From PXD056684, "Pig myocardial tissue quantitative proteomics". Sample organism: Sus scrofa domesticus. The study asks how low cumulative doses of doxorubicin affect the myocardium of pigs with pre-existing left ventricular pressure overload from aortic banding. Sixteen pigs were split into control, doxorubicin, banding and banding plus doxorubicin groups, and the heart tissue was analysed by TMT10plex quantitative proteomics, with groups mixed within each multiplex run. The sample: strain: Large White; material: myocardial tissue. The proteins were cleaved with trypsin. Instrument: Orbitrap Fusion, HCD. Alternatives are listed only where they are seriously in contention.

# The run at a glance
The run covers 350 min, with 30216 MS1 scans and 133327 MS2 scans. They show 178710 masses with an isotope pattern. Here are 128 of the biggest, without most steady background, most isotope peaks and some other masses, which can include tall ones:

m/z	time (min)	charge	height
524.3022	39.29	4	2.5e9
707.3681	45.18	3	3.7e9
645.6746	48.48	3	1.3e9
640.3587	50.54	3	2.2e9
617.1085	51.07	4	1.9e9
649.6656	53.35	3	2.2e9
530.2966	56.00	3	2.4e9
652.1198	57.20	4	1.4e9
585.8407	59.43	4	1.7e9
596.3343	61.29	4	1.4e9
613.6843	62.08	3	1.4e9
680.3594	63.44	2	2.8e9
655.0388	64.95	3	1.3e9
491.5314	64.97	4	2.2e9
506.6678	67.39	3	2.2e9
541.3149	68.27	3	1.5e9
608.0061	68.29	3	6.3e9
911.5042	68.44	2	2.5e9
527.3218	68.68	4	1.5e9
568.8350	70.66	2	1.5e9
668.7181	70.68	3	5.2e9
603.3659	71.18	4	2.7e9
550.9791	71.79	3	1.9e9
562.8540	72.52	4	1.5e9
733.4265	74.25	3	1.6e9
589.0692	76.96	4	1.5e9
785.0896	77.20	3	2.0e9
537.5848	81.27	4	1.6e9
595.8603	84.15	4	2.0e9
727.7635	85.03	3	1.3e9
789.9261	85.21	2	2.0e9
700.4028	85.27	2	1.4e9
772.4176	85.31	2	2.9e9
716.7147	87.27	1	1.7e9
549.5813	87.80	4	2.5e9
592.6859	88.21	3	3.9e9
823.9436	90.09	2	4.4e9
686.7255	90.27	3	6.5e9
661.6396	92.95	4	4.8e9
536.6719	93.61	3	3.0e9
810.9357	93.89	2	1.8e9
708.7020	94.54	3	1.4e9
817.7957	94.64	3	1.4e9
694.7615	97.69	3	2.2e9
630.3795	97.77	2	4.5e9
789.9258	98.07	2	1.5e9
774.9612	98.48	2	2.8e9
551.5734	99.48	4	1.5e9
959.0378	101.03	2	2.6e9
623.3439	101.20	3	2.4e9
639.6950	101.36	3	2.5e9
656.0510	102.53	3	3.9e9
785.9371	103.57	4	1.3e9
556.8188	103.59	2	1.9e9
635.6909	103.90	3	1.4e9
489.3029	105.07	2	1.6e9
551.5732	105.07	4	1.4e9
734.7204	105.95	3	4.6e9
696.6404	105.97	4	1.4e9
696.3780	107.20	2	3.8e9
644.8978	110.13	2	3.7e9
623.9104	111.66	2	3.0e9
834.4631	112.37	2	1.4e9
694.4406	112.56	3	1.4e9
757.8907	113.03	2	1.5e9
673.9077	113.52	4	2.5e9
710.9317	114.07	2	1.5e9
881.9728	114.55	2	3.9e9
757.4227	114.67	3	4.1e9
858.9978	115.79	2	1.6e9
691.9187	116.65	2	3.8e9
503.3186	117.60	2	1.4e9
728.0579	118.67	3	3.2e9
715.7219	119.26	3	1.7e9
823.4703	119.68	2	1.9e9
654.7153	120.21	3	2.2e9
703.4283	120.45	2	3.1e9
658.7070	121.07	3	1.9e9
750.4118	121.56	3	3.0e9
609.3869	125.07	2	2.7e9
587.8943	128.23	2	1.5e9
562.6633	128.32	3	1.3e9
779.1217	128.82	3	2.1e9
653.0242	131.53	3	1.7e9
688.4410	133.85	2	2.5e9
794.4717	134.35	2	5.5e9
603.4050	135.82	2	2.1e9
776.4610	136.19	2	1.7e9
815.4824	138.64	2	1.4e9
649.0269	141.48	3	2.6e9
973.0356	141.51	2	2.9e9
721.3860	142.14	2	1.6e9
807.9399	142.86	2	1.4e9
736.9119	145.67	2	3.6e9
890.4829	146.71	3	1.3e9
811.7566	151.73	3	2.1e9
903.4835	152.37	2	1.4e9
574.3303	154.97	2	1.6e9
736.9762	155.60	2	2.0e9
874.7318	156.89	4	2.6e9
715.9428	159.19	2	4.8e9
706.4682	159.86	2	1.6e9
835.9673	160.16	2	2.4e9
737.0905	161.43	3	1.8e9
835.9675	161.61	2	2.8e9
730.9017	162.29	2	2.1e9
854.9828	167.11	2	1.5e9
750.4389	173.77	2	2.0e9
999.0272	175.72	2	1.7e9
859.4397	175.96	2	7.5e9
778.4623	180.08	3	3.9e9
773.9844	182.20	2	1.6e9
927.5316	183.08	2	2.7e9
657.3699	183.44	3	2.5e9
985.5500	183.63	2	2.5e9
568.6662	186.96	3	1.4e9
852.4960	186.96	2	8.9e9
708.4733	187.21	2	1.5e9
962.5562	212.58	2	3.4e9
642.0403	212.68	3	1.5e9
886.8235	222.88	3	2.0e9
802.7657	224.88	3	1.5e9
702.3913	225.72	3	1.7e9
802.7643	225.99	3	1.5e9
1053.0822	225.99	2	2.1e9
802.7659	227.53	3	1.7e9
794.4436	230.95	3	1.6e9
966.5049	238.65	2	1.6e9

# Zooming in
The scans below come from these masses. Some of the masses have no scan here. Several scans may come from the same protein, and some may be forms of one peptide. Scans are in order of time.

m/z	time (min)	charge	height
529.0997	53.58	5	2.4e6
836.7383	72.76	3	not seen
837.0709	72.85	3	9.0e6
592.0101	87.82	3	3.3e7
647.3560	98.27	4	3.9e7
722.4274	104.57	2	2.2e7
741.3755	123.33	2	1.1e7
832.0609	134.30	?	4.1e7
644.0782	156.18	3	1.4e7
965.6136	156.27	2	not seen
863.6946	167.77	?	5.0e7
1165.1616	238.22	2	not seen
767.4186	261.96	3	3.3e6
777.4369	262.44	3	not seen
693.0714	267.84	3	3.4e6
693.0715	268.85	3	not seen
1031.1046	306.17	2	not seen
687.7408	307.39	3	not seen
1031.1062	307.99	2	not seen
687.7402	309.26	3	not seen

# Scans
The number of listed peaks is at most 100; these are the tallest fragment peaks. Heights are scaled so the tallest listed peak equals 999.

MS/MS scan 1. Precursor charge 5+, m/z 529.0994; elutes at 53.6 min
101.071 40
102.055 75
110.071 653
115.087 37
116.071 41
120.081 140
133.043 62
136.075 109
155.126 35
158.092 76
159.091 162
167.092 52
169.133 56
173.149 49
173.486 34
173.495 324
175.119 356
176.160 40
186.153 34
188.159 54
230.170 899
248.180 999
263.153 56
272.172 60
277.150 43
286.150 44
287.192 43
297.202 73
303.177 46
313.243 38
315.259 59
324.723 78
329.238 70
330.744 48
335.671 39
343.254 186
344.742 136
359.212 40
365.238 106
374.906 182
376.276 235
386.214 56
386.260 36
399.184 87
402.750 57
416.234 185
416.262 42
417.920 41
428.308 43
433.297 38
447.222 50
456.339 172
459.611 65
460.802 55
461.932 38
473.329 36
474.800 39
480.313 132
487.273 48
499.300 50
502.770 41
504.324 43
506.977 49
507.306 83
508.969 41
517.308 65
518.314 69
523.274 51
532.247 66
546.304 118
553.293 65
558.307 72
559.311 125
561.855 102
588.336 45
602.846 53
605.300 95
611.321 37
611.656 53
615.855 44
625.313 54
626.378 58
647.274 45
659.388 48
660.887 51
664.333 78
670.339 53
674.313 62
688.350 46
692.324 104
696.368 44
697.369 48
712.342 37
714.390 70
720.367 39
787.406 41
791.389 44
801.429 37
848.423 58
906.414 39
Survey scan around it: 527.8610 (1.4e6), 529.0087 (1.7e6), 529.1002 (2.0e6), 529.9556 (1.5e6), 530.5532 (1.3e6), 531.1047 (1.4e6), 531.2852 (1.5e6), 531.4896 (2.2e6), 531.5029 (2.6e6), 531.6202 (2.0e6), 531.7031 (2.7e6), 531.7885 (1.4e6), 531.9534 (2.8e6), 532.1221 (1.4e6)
Labelled peaks: 230.170 (intact tag), 110.071 (immonium H), 175.119 (y1), 343.254 (b1), 374.906 (b6^3), 456.339 (b2), 559.311 (y7^2), 561.855 (b6^2), 158.092 (y1-NH3), 102.055 (immonium E), 297.202 (b3^2), 532.247 (y4), 133.043 (immonium C(cam)), 315.259 (a1), 626.378 (b7^2), 647.274 (y5), 286.150 (y2-H2O), 615.855 (y8^2), 502.770 (y6^2), 417.920 (b7^3)
Likeliest peptide: (tmt)-IIHK(tmt)GDEC(cam)ILK(tmt)DNNER [confident]
Source protein: Desmoplakin (A0A480EUM4)

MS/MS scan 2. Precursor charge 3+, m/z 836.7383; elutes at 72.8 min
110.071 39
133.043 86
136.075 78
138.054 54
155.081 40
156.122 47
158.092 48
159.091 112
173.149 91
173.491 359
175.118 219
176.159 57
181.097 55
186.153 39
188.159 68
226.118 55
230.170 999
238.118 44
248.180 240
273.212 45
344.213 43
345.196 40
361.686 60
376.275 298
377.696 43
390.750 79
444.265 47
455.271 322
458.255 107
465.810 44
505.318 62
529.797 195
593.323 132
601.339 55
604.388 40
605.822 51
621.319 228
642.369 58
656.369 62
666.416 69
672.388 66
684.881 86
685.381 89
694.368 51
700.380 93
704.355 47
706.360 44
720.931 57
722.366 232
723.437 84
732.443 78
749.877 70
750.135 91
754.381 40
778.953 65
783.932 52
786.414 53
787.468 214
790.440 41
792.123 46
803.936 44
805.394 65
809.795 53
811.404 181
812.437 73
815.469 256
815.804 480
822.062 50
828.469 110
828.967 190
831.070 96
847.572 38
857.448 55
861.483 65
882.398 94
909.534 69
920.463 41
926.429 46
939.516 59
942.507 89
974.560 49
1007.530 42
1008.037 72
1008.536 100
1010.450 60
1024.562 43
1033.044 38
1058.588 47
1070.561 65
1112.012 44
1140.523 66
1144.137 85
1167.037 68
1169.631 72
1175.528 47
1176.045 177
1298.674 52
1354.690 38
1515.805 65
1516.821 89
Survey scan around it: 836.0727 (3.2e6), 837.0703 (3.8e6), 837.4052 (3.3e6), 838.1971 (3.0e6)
Labelled peaks: 230.170 (intact tag), 455.271 (y5^2), 722.366 (b6), 621.319 (b5), 175.118 (y1), 593.323 (a5), 159.091 (immonium W), 458.255 (b4), 882.398 (b7), 133.043 (immonium C(cam)), 390.750 (y4^2), 136.075 (immonium Y), 749.877 (y11^2), 909.534 (y5), 805.394 (y12-NH3^2), 1010.450 (b8), 694.368 (a6), 605.822 (y7^2), 158.092 (y1-NH3), 704.355 (b6-H2O), 706.360 (y10^2), 344.213 (b2), 1024.562 (y6), 1007.530 (y6-NH3), 1354.690 (y9)
Likeliest peptide: (tmt)-GGGGYTC(cam)QSGSGWDEFTK(tmt)R [confident]
Source protein: Desmoplakin (A0A480EUM4)

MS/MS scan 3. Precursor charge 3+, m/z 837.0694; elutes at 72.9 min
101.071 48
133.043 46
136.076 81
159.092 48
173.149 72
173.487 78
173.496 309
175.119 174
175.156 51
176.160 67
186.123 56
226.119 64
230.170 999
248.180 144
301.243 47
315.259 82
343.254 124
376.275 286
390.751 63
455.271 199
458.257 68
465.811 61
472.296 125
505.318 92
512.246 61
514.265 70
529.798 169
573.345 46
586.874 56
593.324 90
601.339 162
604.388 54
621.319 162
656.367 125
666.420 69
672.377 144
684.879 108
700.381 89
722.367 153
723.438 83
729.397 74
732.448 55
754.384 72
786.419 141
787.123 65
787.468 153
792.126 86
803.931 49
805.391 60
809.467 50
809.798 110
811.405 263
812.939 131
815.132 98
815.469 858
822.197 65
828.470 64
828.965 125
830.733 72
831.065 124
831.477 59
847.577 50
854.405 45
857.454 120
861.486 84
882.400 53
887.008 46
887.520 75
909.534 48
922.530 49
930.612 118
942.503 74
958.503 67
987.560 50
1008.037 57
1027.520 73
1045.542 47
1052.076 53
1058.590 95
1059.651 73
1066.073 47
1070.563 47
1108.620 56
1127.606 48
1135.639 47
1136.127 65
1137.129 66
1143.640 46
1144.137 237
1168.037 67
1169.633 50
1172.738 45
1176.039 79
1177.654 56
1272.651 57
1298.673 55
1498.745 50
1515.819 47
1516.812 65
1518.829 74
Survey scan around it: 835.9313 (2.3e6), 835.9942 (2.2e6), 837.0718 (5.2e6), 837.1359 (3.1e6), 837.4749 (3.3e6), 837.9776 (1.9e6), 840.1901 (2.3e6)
Labelled peaks: 230.170 (intact tag), 455.271 (y5^2), 175.119 (y1), 621.319 (b5), 722.367 (b6), 831.065 (precursor-NH3^3), 593.324 (a5), 136.076 (immonium Y), 830.733 (precursor-H2O^3), 458.257 (b4), 390.751 (y4^2), 805.391 (y12-NH3^2), 882.400 (b7), 1498.745 (y11), 159.092 (immonium W), 101.071 (immonium Q), 909.534 (y5), 133.043 (immonium C(cam)), 854.405 (a7)
Likeliest peptide: (tmt)-GGGGYTC(cam)QSGSGWDEFTK(tmt)R picked at isotope +1 [fairly confident]
Source protein: Desmoplakin (A0A480EUM4)

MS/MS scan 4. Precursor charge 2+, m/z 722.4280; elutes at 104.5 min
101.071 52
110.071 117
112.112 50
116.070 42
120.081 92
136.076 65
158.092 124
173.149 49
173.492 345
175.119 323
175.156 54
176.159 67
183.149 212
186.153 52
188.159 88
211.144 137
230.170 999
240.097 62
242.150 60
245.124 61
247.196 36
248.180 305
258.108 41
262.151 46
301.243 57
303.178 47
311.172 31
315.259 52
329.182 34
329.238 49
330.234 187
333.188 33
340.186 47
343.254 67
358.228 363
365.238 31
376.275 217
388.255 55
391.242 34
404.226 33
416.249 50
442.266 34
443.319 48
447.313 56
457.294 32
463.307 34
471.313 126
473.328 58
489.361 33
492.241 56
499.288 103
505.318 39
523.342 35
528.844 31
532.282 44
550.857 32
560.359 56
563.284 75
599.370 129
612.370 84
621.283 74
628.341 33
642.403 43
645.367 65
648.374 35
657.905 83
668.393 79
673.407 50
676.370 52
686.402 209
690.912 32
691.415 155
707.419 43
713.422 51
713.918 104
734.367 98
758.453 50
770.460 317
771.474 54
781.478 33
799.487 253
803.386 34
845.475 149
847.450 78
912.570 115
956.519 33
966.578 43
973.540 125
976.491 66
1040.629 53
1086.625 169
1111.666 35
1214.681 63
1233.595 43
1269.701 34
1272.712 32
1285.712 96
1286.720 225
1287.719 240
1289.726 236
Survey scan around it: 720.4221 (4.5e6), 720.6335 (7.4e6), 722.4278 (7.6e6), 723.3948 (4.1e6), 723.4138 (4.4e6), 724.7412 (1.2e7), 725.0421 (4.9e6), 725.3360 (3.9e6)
Labelled peaks: 230.170 (intact tag), 358.228 (b1), 175.119 (y1), 799.487 (b5), 686.402 (b4), 330.234 (a1), 1086.625 (y10), 845.475 (y8), 599.370 (b3), 471.313 (b2), 973.540 (y9), 158.092 (y1-NH3), 912.570 (b6), 713.918 (precursor-NH3^2), 668.393 (b4-H2O), 645.367 (y6), 245.124 (y2-NH3), 1040.629 (b7), 101.071 (immonium Q), 713.422 (precursor-H2O^2), 758.453 (y7), 443.319 (a2), 262.151 (y2), 532.282 (y5), 1111.666 (b8), 442.266 (internal LQSI), 329.182 (internal LQS), 333.188 (y3), 781.478 (b5-H2O), 628.341 (y6-NH3), 956.519 (y9-NH3), 404.226 (y4), 311.172 (internal LQS-H2O)
Likeliest peptide: (tmt)-QLQSIIQAASR [confident]
Source protein: Desmoplakin (A0A480EUM4)

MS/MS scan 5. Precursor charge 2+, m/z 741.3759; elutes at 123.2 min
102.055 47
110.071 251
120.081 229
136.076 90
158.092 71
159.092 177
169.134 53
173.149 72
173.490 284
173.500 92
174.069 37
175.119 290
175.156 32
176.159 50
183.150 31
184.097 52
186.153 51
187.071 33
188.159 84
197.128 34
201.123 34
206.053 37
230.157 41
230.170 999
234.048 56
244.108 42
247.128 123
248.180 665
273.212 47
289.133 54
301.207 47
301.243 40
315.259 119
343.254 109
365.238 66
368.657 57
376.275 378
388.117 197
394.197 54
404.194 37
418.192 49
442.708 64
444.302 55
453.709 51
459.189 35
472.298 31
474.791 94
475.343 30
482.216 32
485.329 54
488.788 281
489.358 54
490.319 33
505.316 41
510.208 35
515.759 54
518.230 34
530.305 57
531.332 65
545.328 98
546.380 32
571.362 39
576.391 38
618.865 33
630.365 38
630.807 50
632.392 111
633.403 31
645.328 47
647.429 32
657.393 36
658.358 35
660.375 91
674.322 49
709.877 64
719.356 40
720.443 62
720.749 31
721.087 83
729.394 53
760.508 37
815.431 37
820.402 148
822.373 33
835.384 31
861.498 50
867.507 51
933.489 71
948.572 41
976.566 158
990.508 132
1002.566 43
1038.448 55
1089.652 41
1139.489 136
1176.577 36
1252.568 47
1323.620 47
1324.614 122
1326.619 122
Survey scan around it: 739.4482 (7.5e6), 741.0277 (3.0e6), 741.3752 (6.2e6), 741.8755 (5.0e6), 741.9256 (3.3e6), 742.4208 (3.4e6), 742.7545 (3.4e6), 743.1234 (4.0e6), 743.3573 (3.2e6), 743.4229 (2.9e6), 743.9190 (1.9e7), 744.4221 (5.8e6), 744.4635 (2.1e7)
Labelled peaks: 230.170 (intact tag), 175.119 (y1), 159.092 (immonium W), 820.402 (b5), 1139.489 (y9), 990.508 (b7), 315.259 (a1), 343.254 (b1), 660.375 (b4), 158.092 (y1-NH3), 933.489 (b6), 531.332 (b3), 1038.448 (y8), 444.302 (b2), 289.133 (y2-NH3), 102.055 (immonium E), 822.373 (y6)
Likeliest peptide: (tmt)-LTSEC(cam)LGWMR [confident]
Source protein: Desmoplakin (A0A480EUM4)

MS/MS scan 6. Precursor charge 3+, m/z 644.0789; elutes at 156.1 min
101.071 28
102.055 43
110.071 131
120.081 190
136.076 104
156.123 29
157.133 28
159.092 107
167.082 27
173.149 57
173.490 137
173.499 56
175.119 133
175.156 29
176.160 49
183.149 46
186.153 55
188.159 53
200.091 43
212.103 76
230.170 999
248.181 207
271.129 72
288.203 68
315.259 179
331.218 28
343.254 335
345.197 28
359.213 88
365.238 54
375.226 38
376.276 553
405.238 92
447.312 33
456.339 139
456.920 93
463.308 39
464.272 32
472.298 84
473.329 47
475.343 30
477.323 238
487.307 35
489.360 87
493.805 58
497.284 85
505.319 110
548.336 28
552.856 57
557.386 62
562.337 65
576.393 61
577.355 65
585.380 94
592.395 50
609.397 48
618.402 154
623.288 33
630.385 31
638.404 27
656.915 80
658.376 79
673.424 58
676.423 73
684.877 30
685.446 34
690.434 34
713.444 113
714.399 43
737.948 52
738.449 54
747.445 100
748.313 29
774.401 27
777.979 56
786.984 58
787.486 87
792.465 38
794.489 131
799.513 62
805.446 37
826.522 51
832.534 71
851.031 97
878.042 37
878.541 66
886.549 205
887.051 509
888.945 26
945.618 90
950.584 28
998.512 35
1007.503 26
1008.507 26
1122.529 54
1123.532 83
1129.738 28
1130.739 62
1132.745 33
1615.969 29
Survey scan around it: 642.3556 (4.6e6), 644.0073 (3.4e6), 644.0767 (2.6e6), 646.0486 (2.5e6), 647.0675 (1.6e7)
Labelled peaks: 230.170 (intact tag), 376.276 (y1), 343.254 (b1), 315.259 (a1), 618.402 (y3), 456.339 (b2), 794.489 (y9^2), 713.444 (b4), 505.319 (y2), 747.445 (y4), 585.380 (b3), 656.915 (b7^2), 557.386 (a3), 673.424 (y7^2), 552.856 (y5^2), 777.979 (b9^2), 738.449 (y8^2+i), 737.948 (y8^2), 826.522 (b5), 592.395 (b6^2), 609.397 (y6^2), 102.055 (immonium E), 487.307 (y2-H2O), 685.446 (a4), 101.071 (immonium Q), 638.404 (precursor-NH3^3)
Likeliest peptide: (tmt)-LLEQIK(tmt)ELEK(tmt) [confident]
Source protein: Desmoplakin (A0A480EUM4)

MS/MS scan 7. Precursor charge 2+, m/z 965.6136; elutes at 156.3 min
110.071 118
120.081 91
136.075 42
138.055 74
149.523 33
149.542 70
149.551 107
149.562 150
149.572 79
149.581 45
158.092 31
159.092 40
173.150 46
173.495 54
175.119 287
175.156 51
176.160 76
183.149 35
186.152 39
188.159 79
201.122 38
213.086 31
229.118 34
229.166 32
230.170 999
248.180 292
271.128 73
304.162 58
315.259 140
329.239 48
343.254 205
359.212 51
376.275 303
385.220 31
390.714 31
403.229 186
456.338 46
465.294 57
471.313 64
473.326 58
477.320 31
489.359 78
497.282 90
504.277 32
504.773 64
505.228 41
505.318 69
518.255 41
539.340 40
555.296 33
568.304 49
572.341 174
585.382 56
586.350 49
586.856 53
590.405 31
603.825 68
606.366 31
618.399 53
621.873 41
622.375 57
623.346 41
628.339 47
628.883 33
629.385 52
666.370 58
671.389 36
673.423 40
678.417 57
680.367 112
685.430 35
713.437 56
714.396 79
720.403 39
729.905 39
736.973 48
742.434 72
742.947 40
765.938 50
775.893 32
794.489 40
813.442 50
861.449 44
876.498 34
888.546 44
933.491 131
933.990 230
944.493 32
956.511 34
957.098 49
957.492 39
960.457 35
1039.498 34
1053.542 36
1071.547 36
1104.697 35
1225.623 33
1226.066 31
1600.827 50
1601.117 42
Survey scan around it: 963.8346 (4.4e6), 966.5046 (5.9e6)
The same neutral mass as scan 6, at another charge and at about the same time. Shared peaks include that scan's b2, b3, b4, y1, y2, y3, y7^2 and y9^2.
Labelled peaks: 230.170 (intact tag), 376.275 (y1), 343.254 (b1), 315.259 (a1), 505.318 (y2), 713.437 (b4), 585.382 (b3), 618.399 (y3), 957.098 (precursor-NH3^2), 456.338 (b2), 673.423 (y7^2), 794.489 (y9^2), 1104.697 (y5)
Likeliest peptide: (tmt)-LLEQIK(tmt)ELEK(tmt) [fairly confident]
Source protein: Desmoplakin (A0A480EUM4)

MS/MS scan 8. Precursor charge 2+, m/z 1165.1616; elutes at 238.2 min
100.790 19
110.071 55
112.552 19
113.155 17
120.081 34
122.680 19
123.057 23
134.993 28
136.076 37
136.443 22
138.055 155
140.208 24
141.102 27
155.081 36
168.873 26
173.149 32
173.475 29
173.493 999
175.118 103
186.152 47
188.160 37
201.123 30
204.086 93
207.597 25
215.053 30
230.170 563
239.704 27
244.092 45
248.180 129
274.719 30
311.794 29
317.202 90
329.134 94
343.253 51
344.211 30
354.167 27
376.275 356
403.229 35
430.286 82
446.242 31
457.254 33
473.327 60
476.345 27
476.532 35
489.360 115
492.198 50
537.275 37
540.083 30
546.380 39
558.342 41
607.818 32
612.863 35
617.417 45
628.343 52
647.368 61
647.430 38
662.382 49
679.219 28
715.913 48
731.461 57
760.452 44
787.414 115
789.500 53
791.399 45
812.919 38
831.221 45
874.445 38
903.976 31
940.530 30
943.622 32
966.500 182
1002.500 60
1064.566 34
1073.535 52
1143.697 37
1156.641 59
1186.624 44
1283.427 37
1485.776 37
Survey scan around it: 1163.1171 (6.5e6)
Labelled peaks: 230.170 (intact tag), 376.275 (y1), 489.360 (y2), 787.414 (b5), 317.202 (b1), 430.286 (b2), 1002.500 (b7), 1156.641 (precursor-NH3^2), 731.461 (y4), 1073.535 (b8), 617.417 (y3), 1186.624 (b9), 558.342 (b3), 874.445 (b6), 1143.697 (y8), 1485.776 (b12), 943.622 (y6)
Likeliest peptide: (tmt)-SIQNDSQAIAEVLNQLK(tmt) [confident]
Source protein: Desmoplakin (A0A480EUM4)

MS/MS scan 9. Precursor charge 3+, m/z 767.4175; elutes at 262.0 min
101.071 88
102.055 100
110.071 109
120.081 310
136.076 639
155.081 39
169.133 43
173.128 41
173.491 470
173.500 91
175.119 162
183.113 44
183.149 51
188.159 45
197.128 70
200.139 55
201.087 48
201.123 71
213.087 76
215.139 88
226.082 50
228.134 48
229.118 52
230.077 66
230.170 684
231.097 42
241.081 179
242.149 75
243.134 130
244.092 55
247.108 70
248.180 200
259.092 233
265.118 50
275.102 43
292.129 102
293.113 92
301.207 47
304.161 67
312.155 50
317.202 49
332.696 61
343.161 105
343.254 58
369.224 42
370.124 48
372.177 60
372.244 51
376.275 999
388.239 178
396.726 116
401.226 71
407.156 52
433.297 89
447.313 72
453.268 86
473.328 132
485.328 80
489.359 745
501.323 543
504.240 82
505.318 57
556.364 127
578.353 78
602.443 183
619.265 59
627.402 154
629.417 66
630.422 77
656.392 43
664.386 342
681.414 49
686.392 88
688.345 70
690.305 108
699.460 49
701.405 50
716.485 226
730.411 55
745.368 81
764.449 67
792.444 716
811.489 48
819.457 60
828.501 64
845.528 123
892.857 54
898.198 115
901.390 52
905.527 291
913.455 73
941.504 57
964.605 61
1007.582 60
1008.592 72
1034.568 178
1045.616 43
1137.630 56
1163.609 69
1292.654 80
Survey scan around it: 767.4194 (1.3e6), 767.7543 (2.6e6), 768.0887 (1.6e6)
Labelled peaks: 376.275 (y1), 489.359 (y2), 792.444 (b5), 230.170 (intact tag), 136.076 (immonium Y), 501.323 (b3), 664.386 (b4), 905.527 (b6), 259.092 (internal EE), 716.485 (y4), 602.443 (y3), 241.081 (internal EE-H2O), 1034.568 (b7), 388.239 (b2), 473.328 (a3), 243.134 (internal LE), 845.528 (y5), 292.129 (internal YQ), 102.055 (immonium E), 293.113 (internal EY), 215.139 (internal LE-CO), 101.071 (immonium Q), 1292.654 (b9), 242.149 (internal QL), 1008.592 (y6), 1163.609 (b8), 764.449 (a5), 828.501 (y5-NH3), 372.177 (internal LEE), 1137.630 (y7), 244.092 (internal EN), 200.139 (internal NL-CO), 407.156 (internal YEN), 265.118 (internal EY-CO), 226.082 (internal EN-H2O), 317.202 (b1), 699.460 (y4-NH3), 228.134 (internal NL), 275.102 (internal EY-H2O), 231.097 (internal EE-CO)
Likeliest peptide: (tmt)-SAIYQLEEEYENLLK(tmt) [confident]
Source protein: Desmoplakin (A0A480EUM4)

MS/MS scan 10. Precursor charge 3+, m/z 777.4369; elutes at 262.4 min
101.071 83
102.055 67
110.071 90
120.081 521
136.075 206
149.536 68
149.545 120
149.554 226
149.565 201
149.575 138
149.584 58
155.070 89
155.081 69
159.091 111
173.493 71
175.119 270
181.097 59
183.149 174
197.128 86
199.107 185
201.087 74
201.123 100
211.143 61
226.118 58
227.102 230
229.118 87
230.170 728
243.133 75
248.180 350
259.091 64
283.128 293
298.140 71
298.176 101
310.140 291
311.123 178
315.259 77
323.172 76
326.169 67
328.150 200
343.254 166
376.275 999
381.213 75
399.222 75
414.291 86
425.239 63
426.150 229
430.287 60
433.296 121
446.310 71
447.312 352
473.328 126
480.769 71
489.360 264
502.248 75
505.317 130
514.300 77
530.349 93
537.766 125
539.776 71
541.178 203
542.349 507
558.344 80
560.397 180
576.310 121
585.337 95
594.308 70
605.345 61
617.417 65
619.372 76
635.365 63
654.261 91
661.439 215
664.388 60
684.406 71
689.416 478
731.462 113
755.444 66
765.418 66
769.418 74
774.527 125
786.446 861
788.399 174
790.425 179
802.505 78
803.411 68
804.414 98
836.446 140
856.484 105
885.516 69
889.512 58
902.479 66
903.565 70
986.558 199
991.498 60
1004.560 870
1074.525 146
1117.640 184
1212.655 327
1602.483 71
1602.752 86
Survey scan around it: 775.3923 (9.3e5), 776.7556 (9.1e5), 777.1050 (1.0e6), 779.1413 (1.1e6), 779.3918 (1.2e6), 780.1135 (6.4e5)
Relative to scan 8, the neutral mass is about 0.98 Da heavier. Shared peaks include that scan's b2, b3, y1, y2, y3 and y4. Shifted by that mass: that scan's b5 to 788.399, b8 to 1074.525.
Labelled peaks: 376.275 (y1), 230.170 (intact tag), 489.360 (y2), 788.399 (b5), 1074.525 (b8), 731.462 (y4), 530.349 (a3), 101.071 (immonium Q), 558.344 (b3), 102.055 (immonium E), 617.417 (y3), 430.287 (b2)
Likeliest peptide: (tmt)-SIQN(deam)DSQAIAEVLNQLK(tmt) [fairly confident]
Source protein: Desmoplakin (A0A480EUM4)
Looks chimeric with: (tmt)-IAQFLSDIPETVPLSTVNR, charge 3, m/z 777.10; its peaks: 175.119 (y1), 414.291 (b2), 542.349 (b3), 576.310 (y5), 689.416 (b4), 786.446 (y7), 802.505 (b5), 885.516 (y8), 986.558 (y9), 1004.560 (b7), 1117.640 (b8), 1212.655 (y11)

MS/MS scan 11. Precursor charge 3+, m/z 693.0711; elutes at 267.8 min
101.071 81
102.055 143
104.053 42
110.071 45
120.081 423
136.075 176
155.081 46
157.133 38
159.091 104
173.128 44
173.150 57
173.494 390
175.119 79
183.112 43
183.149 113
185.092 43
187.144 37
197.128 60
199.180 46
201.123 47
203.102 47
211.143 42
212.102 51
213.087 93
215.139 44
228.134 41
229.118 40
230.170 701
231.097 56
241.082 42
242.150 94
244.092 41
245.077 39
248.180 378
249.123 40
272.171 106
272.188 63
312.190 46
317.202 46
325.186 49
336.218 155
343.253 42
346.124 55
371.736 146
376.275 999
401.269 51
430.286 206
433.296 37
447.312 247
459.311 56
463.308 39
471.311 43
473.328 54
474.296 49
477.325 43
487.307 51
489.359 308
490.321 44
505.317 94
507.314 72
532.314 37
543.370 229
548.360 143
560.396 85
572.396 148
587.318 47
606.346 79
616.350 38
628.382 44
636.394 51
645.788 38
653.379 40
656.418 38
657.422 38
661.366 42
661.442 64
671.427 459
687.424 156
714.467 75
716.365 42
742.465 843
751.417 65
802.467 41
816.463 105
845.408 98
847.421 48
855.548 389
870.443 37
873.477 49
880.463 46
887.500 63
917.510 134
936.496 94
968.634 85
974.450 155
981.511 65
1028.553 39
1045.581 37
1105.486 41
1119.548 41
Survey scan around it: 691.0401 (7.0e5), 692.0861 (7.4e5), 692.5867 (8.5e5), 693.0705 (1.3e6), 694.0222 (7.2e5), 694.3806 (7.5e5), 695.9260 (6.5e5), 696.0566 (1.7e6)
Labelled peaks: 376.275 (y1), 742.465 (b5), 230.170 (intact tag), 671.427 (b4), 855.548 (b6), 489.359 (y2), 543.370 (b3), 430.286 (b2), 687.424 (y4-CH4SO), 572.396 (y3-CH4SO), 102.055 (immonium E), 917.510 (y6-CH4SO), 816.463 (y5-CH4SO), 968.634 (b7), 101.071 (immonium Q), 714.467 (a5), 751.417 (y4), 981.511 (y6), 346.124 (internal TED), 636.394 (y3), 317.202 (b1), 880.463 (y5), 104.053 (immonium M)
Likeliest peptide: (tmt)-SLLQAILQTEDM(ox)LK(tmt) [confident]
Source protein: Desmoplakin (A0A480EUM4)

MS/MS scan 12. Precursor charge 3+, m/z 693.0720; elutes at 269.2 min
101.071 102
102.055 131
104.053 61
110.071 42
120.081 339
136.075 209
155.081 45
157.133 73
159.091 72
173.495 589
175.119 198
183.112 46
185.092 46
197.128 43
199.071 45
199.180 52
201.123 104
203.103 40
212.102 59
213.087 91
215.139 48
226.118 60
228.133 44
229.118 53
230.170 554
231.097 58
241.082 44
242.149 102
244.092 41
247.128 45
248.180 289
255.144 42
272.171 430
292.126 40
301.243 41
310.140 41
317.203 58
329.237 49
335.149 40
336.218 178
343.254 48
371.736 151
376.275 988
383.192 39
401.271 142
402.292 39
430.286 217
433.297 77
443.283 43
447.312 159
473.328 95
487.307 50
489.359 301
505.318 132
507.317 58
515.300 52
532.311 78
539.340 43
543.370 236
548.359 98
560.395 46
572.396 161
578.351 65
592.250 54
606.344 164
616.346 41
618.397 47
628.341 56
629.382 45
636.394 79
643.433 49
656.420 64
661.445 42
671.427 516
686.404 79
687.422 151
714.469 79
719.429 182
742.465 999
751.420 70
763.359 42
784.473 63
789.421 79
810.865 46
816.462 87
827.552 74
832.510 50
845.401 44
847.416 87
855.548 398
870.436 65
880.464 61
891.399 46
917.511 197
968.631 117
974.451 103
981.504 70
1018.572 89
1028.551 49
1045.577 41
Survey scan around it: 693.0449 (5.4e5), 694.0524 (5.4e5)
The same precursor as scan 11. Recurring here: that scan's b6, b7, y1, y2, y3, y4, y5 and y6.
Labelled peaks: 742.465 (b5), 376.275 (y1), 230.170 (intact tag), 671.427 (b4), 855.548 (b6), 489.359 (y2), 543.370 (b3), 430.286 (b2), 917.511 (y6-CH4SO), 572.396 (y3-CH4SO), 687.422 (y4-CH4SO), 102.055 (immonium E), 968.631 (b7), 101.071 (immonium Q), 816.462 (y5-CH4SO), 636.394 (y3), 714.469 (a5), 827.552 (a6), 751.420 (y4), 981.504 (y6), 104.053 (immonium M), 880.464 (y5), 317.203 (b1), 643.433 (a4), 1045.577 (y7-CH4SO), 402.292 (a2)
Likeliest peptide: (tmt)-SLLQAILQTEDM(ox)LK(tmt) [confident]
Source protein: Desmoplakin (A0A480EUM4)

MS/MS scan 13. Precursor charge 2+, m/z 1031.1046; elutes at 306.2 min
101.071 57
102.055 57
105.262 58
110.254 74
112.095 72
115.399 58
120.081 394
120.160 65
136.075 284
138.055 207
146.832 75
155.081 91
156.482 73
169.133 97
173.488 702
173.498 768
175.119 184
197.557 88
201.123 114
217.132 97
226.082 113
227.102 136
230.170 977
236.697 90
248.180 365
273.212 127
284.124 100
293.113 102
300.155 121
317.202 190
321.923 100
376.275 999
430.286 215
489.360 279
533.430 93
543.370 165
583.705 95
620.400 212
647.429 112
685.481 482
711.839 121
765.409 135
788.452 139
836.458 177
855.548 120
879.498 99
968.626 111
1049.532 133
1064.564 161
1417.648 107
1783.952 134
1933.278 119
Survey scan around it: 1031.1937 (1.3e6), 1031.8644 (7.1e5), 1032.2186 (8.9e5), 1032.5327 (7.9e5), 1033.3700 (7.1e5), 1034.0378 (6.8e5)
Compared with scan 11, the neutral mass is about 16.00 Da lighter. The peaks in common include scan 11's b1, b2, b3, b6, b7, y1 and y2. Shifted by that mass: that scan's y3 to 620.400.
Labelled peaks: 376.275 (y1), 230.170 (intact tag), 489.360 (y2), 430.286 (b2), 620.400 (y3), 317.202 (b1), 543.370 (b3), 855.548 (b6), 968.626 (b7), 101.071 (immonium Q), 102.055 (immonium E)
Likeliest peptide: (tmt)-SLLQAILQTEDMLK(tmt) [confident]
Source protein: Desmoplakin (A0A480EUM4)

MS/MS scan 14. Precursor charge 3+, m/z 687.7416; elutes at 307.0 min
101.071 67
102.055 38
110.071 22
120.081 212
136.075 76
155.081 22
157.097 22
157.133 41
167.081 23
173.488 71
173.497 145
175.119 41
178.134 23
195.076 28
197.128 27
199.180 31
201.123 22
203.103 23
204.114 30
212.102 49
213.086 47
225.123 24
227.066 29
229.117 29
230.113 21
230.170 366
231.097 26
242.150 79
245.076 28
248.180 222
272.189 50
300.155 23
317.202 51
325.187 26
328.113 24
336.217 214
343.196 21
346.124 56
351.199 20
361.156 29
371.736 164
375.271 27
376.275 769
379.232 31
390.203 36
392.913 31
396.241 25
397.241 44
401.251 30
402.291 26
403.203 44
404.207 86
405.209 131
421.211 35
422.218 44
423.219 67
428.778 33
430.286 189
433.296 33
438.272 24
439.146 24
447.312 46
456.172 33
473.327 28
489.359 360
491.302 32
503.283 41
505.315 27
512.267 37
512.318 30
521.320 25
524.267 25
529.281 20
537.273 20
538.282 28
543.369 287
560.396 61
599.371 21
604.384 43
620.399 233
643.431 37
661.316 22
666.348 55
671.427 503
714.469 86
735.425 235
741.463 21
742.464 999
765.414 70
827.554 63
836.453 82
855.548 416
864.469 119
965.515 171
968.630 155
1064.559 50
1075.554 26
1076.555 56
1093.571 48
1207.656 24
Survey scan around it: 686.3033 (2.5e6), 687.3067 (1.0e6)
Same neutral mass as scan 13, in a different charge state. Shared peaks include that scan's b1, b2, b3, b6, b7, y1, y2 and y3.
Labelled peaks: 742.464 (b5), 376.275 (y1), 671.427 (b4), 855.548 (b6), 230.170 (intact tag), 489.359 (y2), 543.369 (b3), 735.425 (y4), 620.399 (y3), 430.286 (b2), 965.515 (y6), 968.630 (b7), 864.469 (y5), 714.469 (a5), 242.150 (internal LQ), 101.071 (immonium Q), 827.554 (a6), 1076.555 (y7-NH3), 346.124 (internal TED), 317.202 (b1), 212.102 (internal QT-H2O), 1093.571 (y7), 213.086 (internal TE-H2O), 102.055 (immonium E), 643.431 (a4), 227.066 (internal ED-H2O), 538.282 (y7-H2O^2), 245.076 (internal ED), 402.291 (a2), 1075.554 (y7-H2O), 325.187 (internal LQT-H2O), 231.097 (internal TE), 328.113 (internal TED-H2O), 203.103 (internal TE-CO), 343.196 (internal LQT), 230.113 (internal QT)
Likeliest peptide: (tmt)-SLLQAILQTEDMLK(tmt) [confident]
Source protein: Desmoplakin (A0A480EUM4)

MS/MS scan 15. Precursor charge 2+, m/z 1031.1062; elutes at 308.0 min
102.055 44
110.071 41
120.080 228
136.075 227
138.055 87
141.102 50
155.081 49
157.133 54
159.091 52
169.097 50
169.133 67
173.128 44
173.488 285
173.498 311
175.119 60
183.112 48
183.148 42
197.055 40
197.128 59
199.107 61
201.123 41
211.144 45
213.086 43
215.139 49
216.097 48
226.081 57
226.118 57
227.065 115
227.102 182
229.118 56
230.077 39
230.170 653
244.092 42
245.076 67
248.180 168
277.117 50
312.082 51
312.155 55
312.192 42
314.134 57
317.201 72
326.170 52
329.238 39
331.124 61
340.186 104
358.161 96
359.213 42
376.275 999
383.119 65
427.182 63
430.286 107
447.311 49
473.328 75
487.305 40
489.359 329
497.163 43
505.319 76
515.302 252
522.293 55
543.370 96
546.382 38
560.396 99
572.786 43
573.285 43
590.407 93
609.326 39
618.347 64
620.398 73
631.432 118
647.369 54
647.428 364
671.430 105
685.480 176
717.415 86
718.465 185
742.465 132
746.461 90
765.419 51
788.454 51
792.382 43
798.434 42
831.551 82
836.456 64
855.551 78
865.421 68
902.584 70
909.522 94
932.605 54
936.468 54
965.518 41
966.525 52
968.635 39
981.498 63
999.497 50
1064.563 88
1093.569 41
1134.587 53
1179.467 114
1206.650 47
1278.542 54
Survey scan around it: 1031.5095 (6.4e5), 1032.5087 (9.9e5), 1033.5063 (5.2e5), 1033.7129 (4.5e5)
The same precursor as scan 13, but 2 min later. Shared peaks include that scan's b1, b2, b3, b6, b7, y1, y2 and y3.
Labelled peaks: 376.275 (y1), 230.170 (intact tag), 489.359 (y2), 742.465 (b5), 430.286 (b2), 671.430 (b4), 543.370 (b3), 717.415 (y4-H2O), 855.551 (b6), 620.398 (y3), 317.201 (b1), 1206.650 (y8), 102.055 (immonium E), 1093.569 (y7), 965.518 (y6), 968.635 (b7)
Likeliest peptide: (tmt)-SLLQAILQTEDMLK(tmt) [confident]
Source protein: Desmoplakin (A0A480EUM4)

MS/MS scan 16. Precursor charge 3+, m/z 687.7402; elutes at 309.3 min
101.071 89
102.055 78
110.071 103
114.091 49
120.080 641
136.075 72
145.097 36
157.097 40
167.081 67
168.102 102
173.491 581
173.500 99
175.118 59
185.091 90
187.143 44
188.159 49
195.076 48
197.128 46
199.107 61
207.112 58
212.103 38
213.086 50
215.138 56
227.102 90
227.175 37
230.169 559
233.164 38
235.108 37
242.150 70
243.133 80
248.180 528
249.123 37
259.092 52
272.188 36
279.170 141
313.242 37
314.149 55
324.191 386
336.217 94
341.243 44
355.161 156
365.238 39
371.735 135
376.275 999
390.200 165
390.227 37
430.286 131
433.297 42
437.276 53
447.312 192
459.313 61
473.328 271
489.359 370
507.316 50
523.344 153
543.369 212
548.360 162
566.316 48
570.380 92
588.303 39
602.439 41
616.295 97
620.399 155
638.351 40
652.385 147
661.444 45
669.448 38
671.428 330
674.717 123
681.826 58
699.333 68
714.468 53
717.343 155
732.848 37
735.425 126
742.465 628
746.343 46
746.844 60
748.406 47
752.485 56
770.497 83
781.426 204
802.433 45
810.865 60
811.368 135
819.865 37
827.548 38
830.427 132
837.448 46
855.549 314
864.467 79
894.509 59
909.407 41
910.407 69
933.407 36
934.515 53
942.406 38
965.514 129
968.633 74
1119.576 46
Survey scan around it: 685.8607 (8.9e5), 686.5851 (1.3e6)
The same neutral mass as scan 15, in a different charge state. The peaks in common include scan 15's b4, b5, b6, b7, y1, y2, y3 and y6.
Labelled peaks: 376.275 (y1), 742.465 (b5), 230.169 (intact tag), 489.359 (y2), 671.428 (b4), 855.549 (b6), 543.369 (b3), 620.399 (y3), 430.286 (b2), 965.514 (y6), 735.425 (y4), 101.071 (immonium Q), 864.467 (y5), 102.055 (immonium E), 968.633 (b7), 714.468 (a5)
Likeliest peptide: (tmt)-SLLQAILQTEDMLK(tmt) [confident]
Source protein: Desmoplakin (A0A480EUM4)

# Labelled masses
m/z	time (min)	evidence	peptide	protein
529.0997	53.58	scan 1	(tmt)-IIHK(tmt)GDEC(cam)ILK(tmt)DNNER	Desmoplakin (A0A480EUM4)
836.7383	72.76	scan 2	(tmt)-GGGGYTC(cam)QSGSGWDEFTK(tmt)R	Desmoplakin (A0A480EUM4)
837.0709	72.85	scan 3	(tmt)-GGGGYTC(cam)QSGSGWDEFTK(tmt)R picked at isotope +1	Desmoplakin (A0A480EUM4)
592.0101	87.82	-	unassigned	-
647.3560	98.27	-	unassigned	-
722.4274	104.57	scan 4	(tmt)-QLQSIIQAASR	Desmoplakin (A0A480EUM4)
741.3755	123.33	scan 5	(tmt)-LTSEC(cam)LGWMR	Desmoplakin (A0A480EUM4)
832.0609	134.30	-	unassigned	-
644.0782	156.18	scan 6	(tmt)-LLEQIK(tmt)ELEK(tmt)	Desmoplakin (A0A480EUM4)
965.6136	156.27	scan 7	(tmt)-LLEQIK(tmt)ELEK(tmt)	Desmoplakin (A0A480EUM4)
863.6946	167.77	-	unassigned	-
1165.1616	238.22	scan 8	(tmt)-SIQNDSQAIAEVLNQLK(tmt)	Desmoplakin (A0A480EUM4)
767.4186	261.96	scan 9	(tmt)-SAIYQLEEEYENLLK(tmt)	Desmoplakin (A0A480EUM4)
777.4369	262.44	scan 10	(tmt)-SIQN(deam)DSQAIAEVLNQLK(tmt)	Desmoplakin (A0A480EUM4)
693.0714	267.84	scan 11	(tmt)-SLLQAILQTEDM(ox)LK(tmt)	Desmoplakin (A0A480EUM4)
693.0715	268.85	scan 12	(tmt)-SLLQAILQTEDM(ox)LK(tmt)	Desmoplakin (A0A480EUM4)
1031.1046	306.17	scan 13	(tmt)-SLLQAILQTEDMLK(tmt)	Desmoplakin (A0A480EUM4)
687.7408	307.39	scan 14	(tmt)-SLLQAILQTEDMLK(tmt)	Desmoplakin (A0A480EUM4)
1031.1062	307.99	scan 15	(tmt)-SLLQAILQTEDMLK(tmt)	Desmoplakin (A0A480EUM4)
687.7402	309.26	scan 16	(tmt)-SLLQAILQTEDMLK(tmt)	Desmoplakin (A0A480EUM4)

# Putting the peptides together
- Scans 1, 2, 3, 4, 5, 6, 7, 8, 9, 10, 11, 12, 13, 14, 15 and 16: 8 peptides of Desmoplakin (A0A480EUM4). These scans cover residues 177-205, 255-269, 280-290, 423-432, 484-499, 720-736 and 781-794 of its 2885 residues.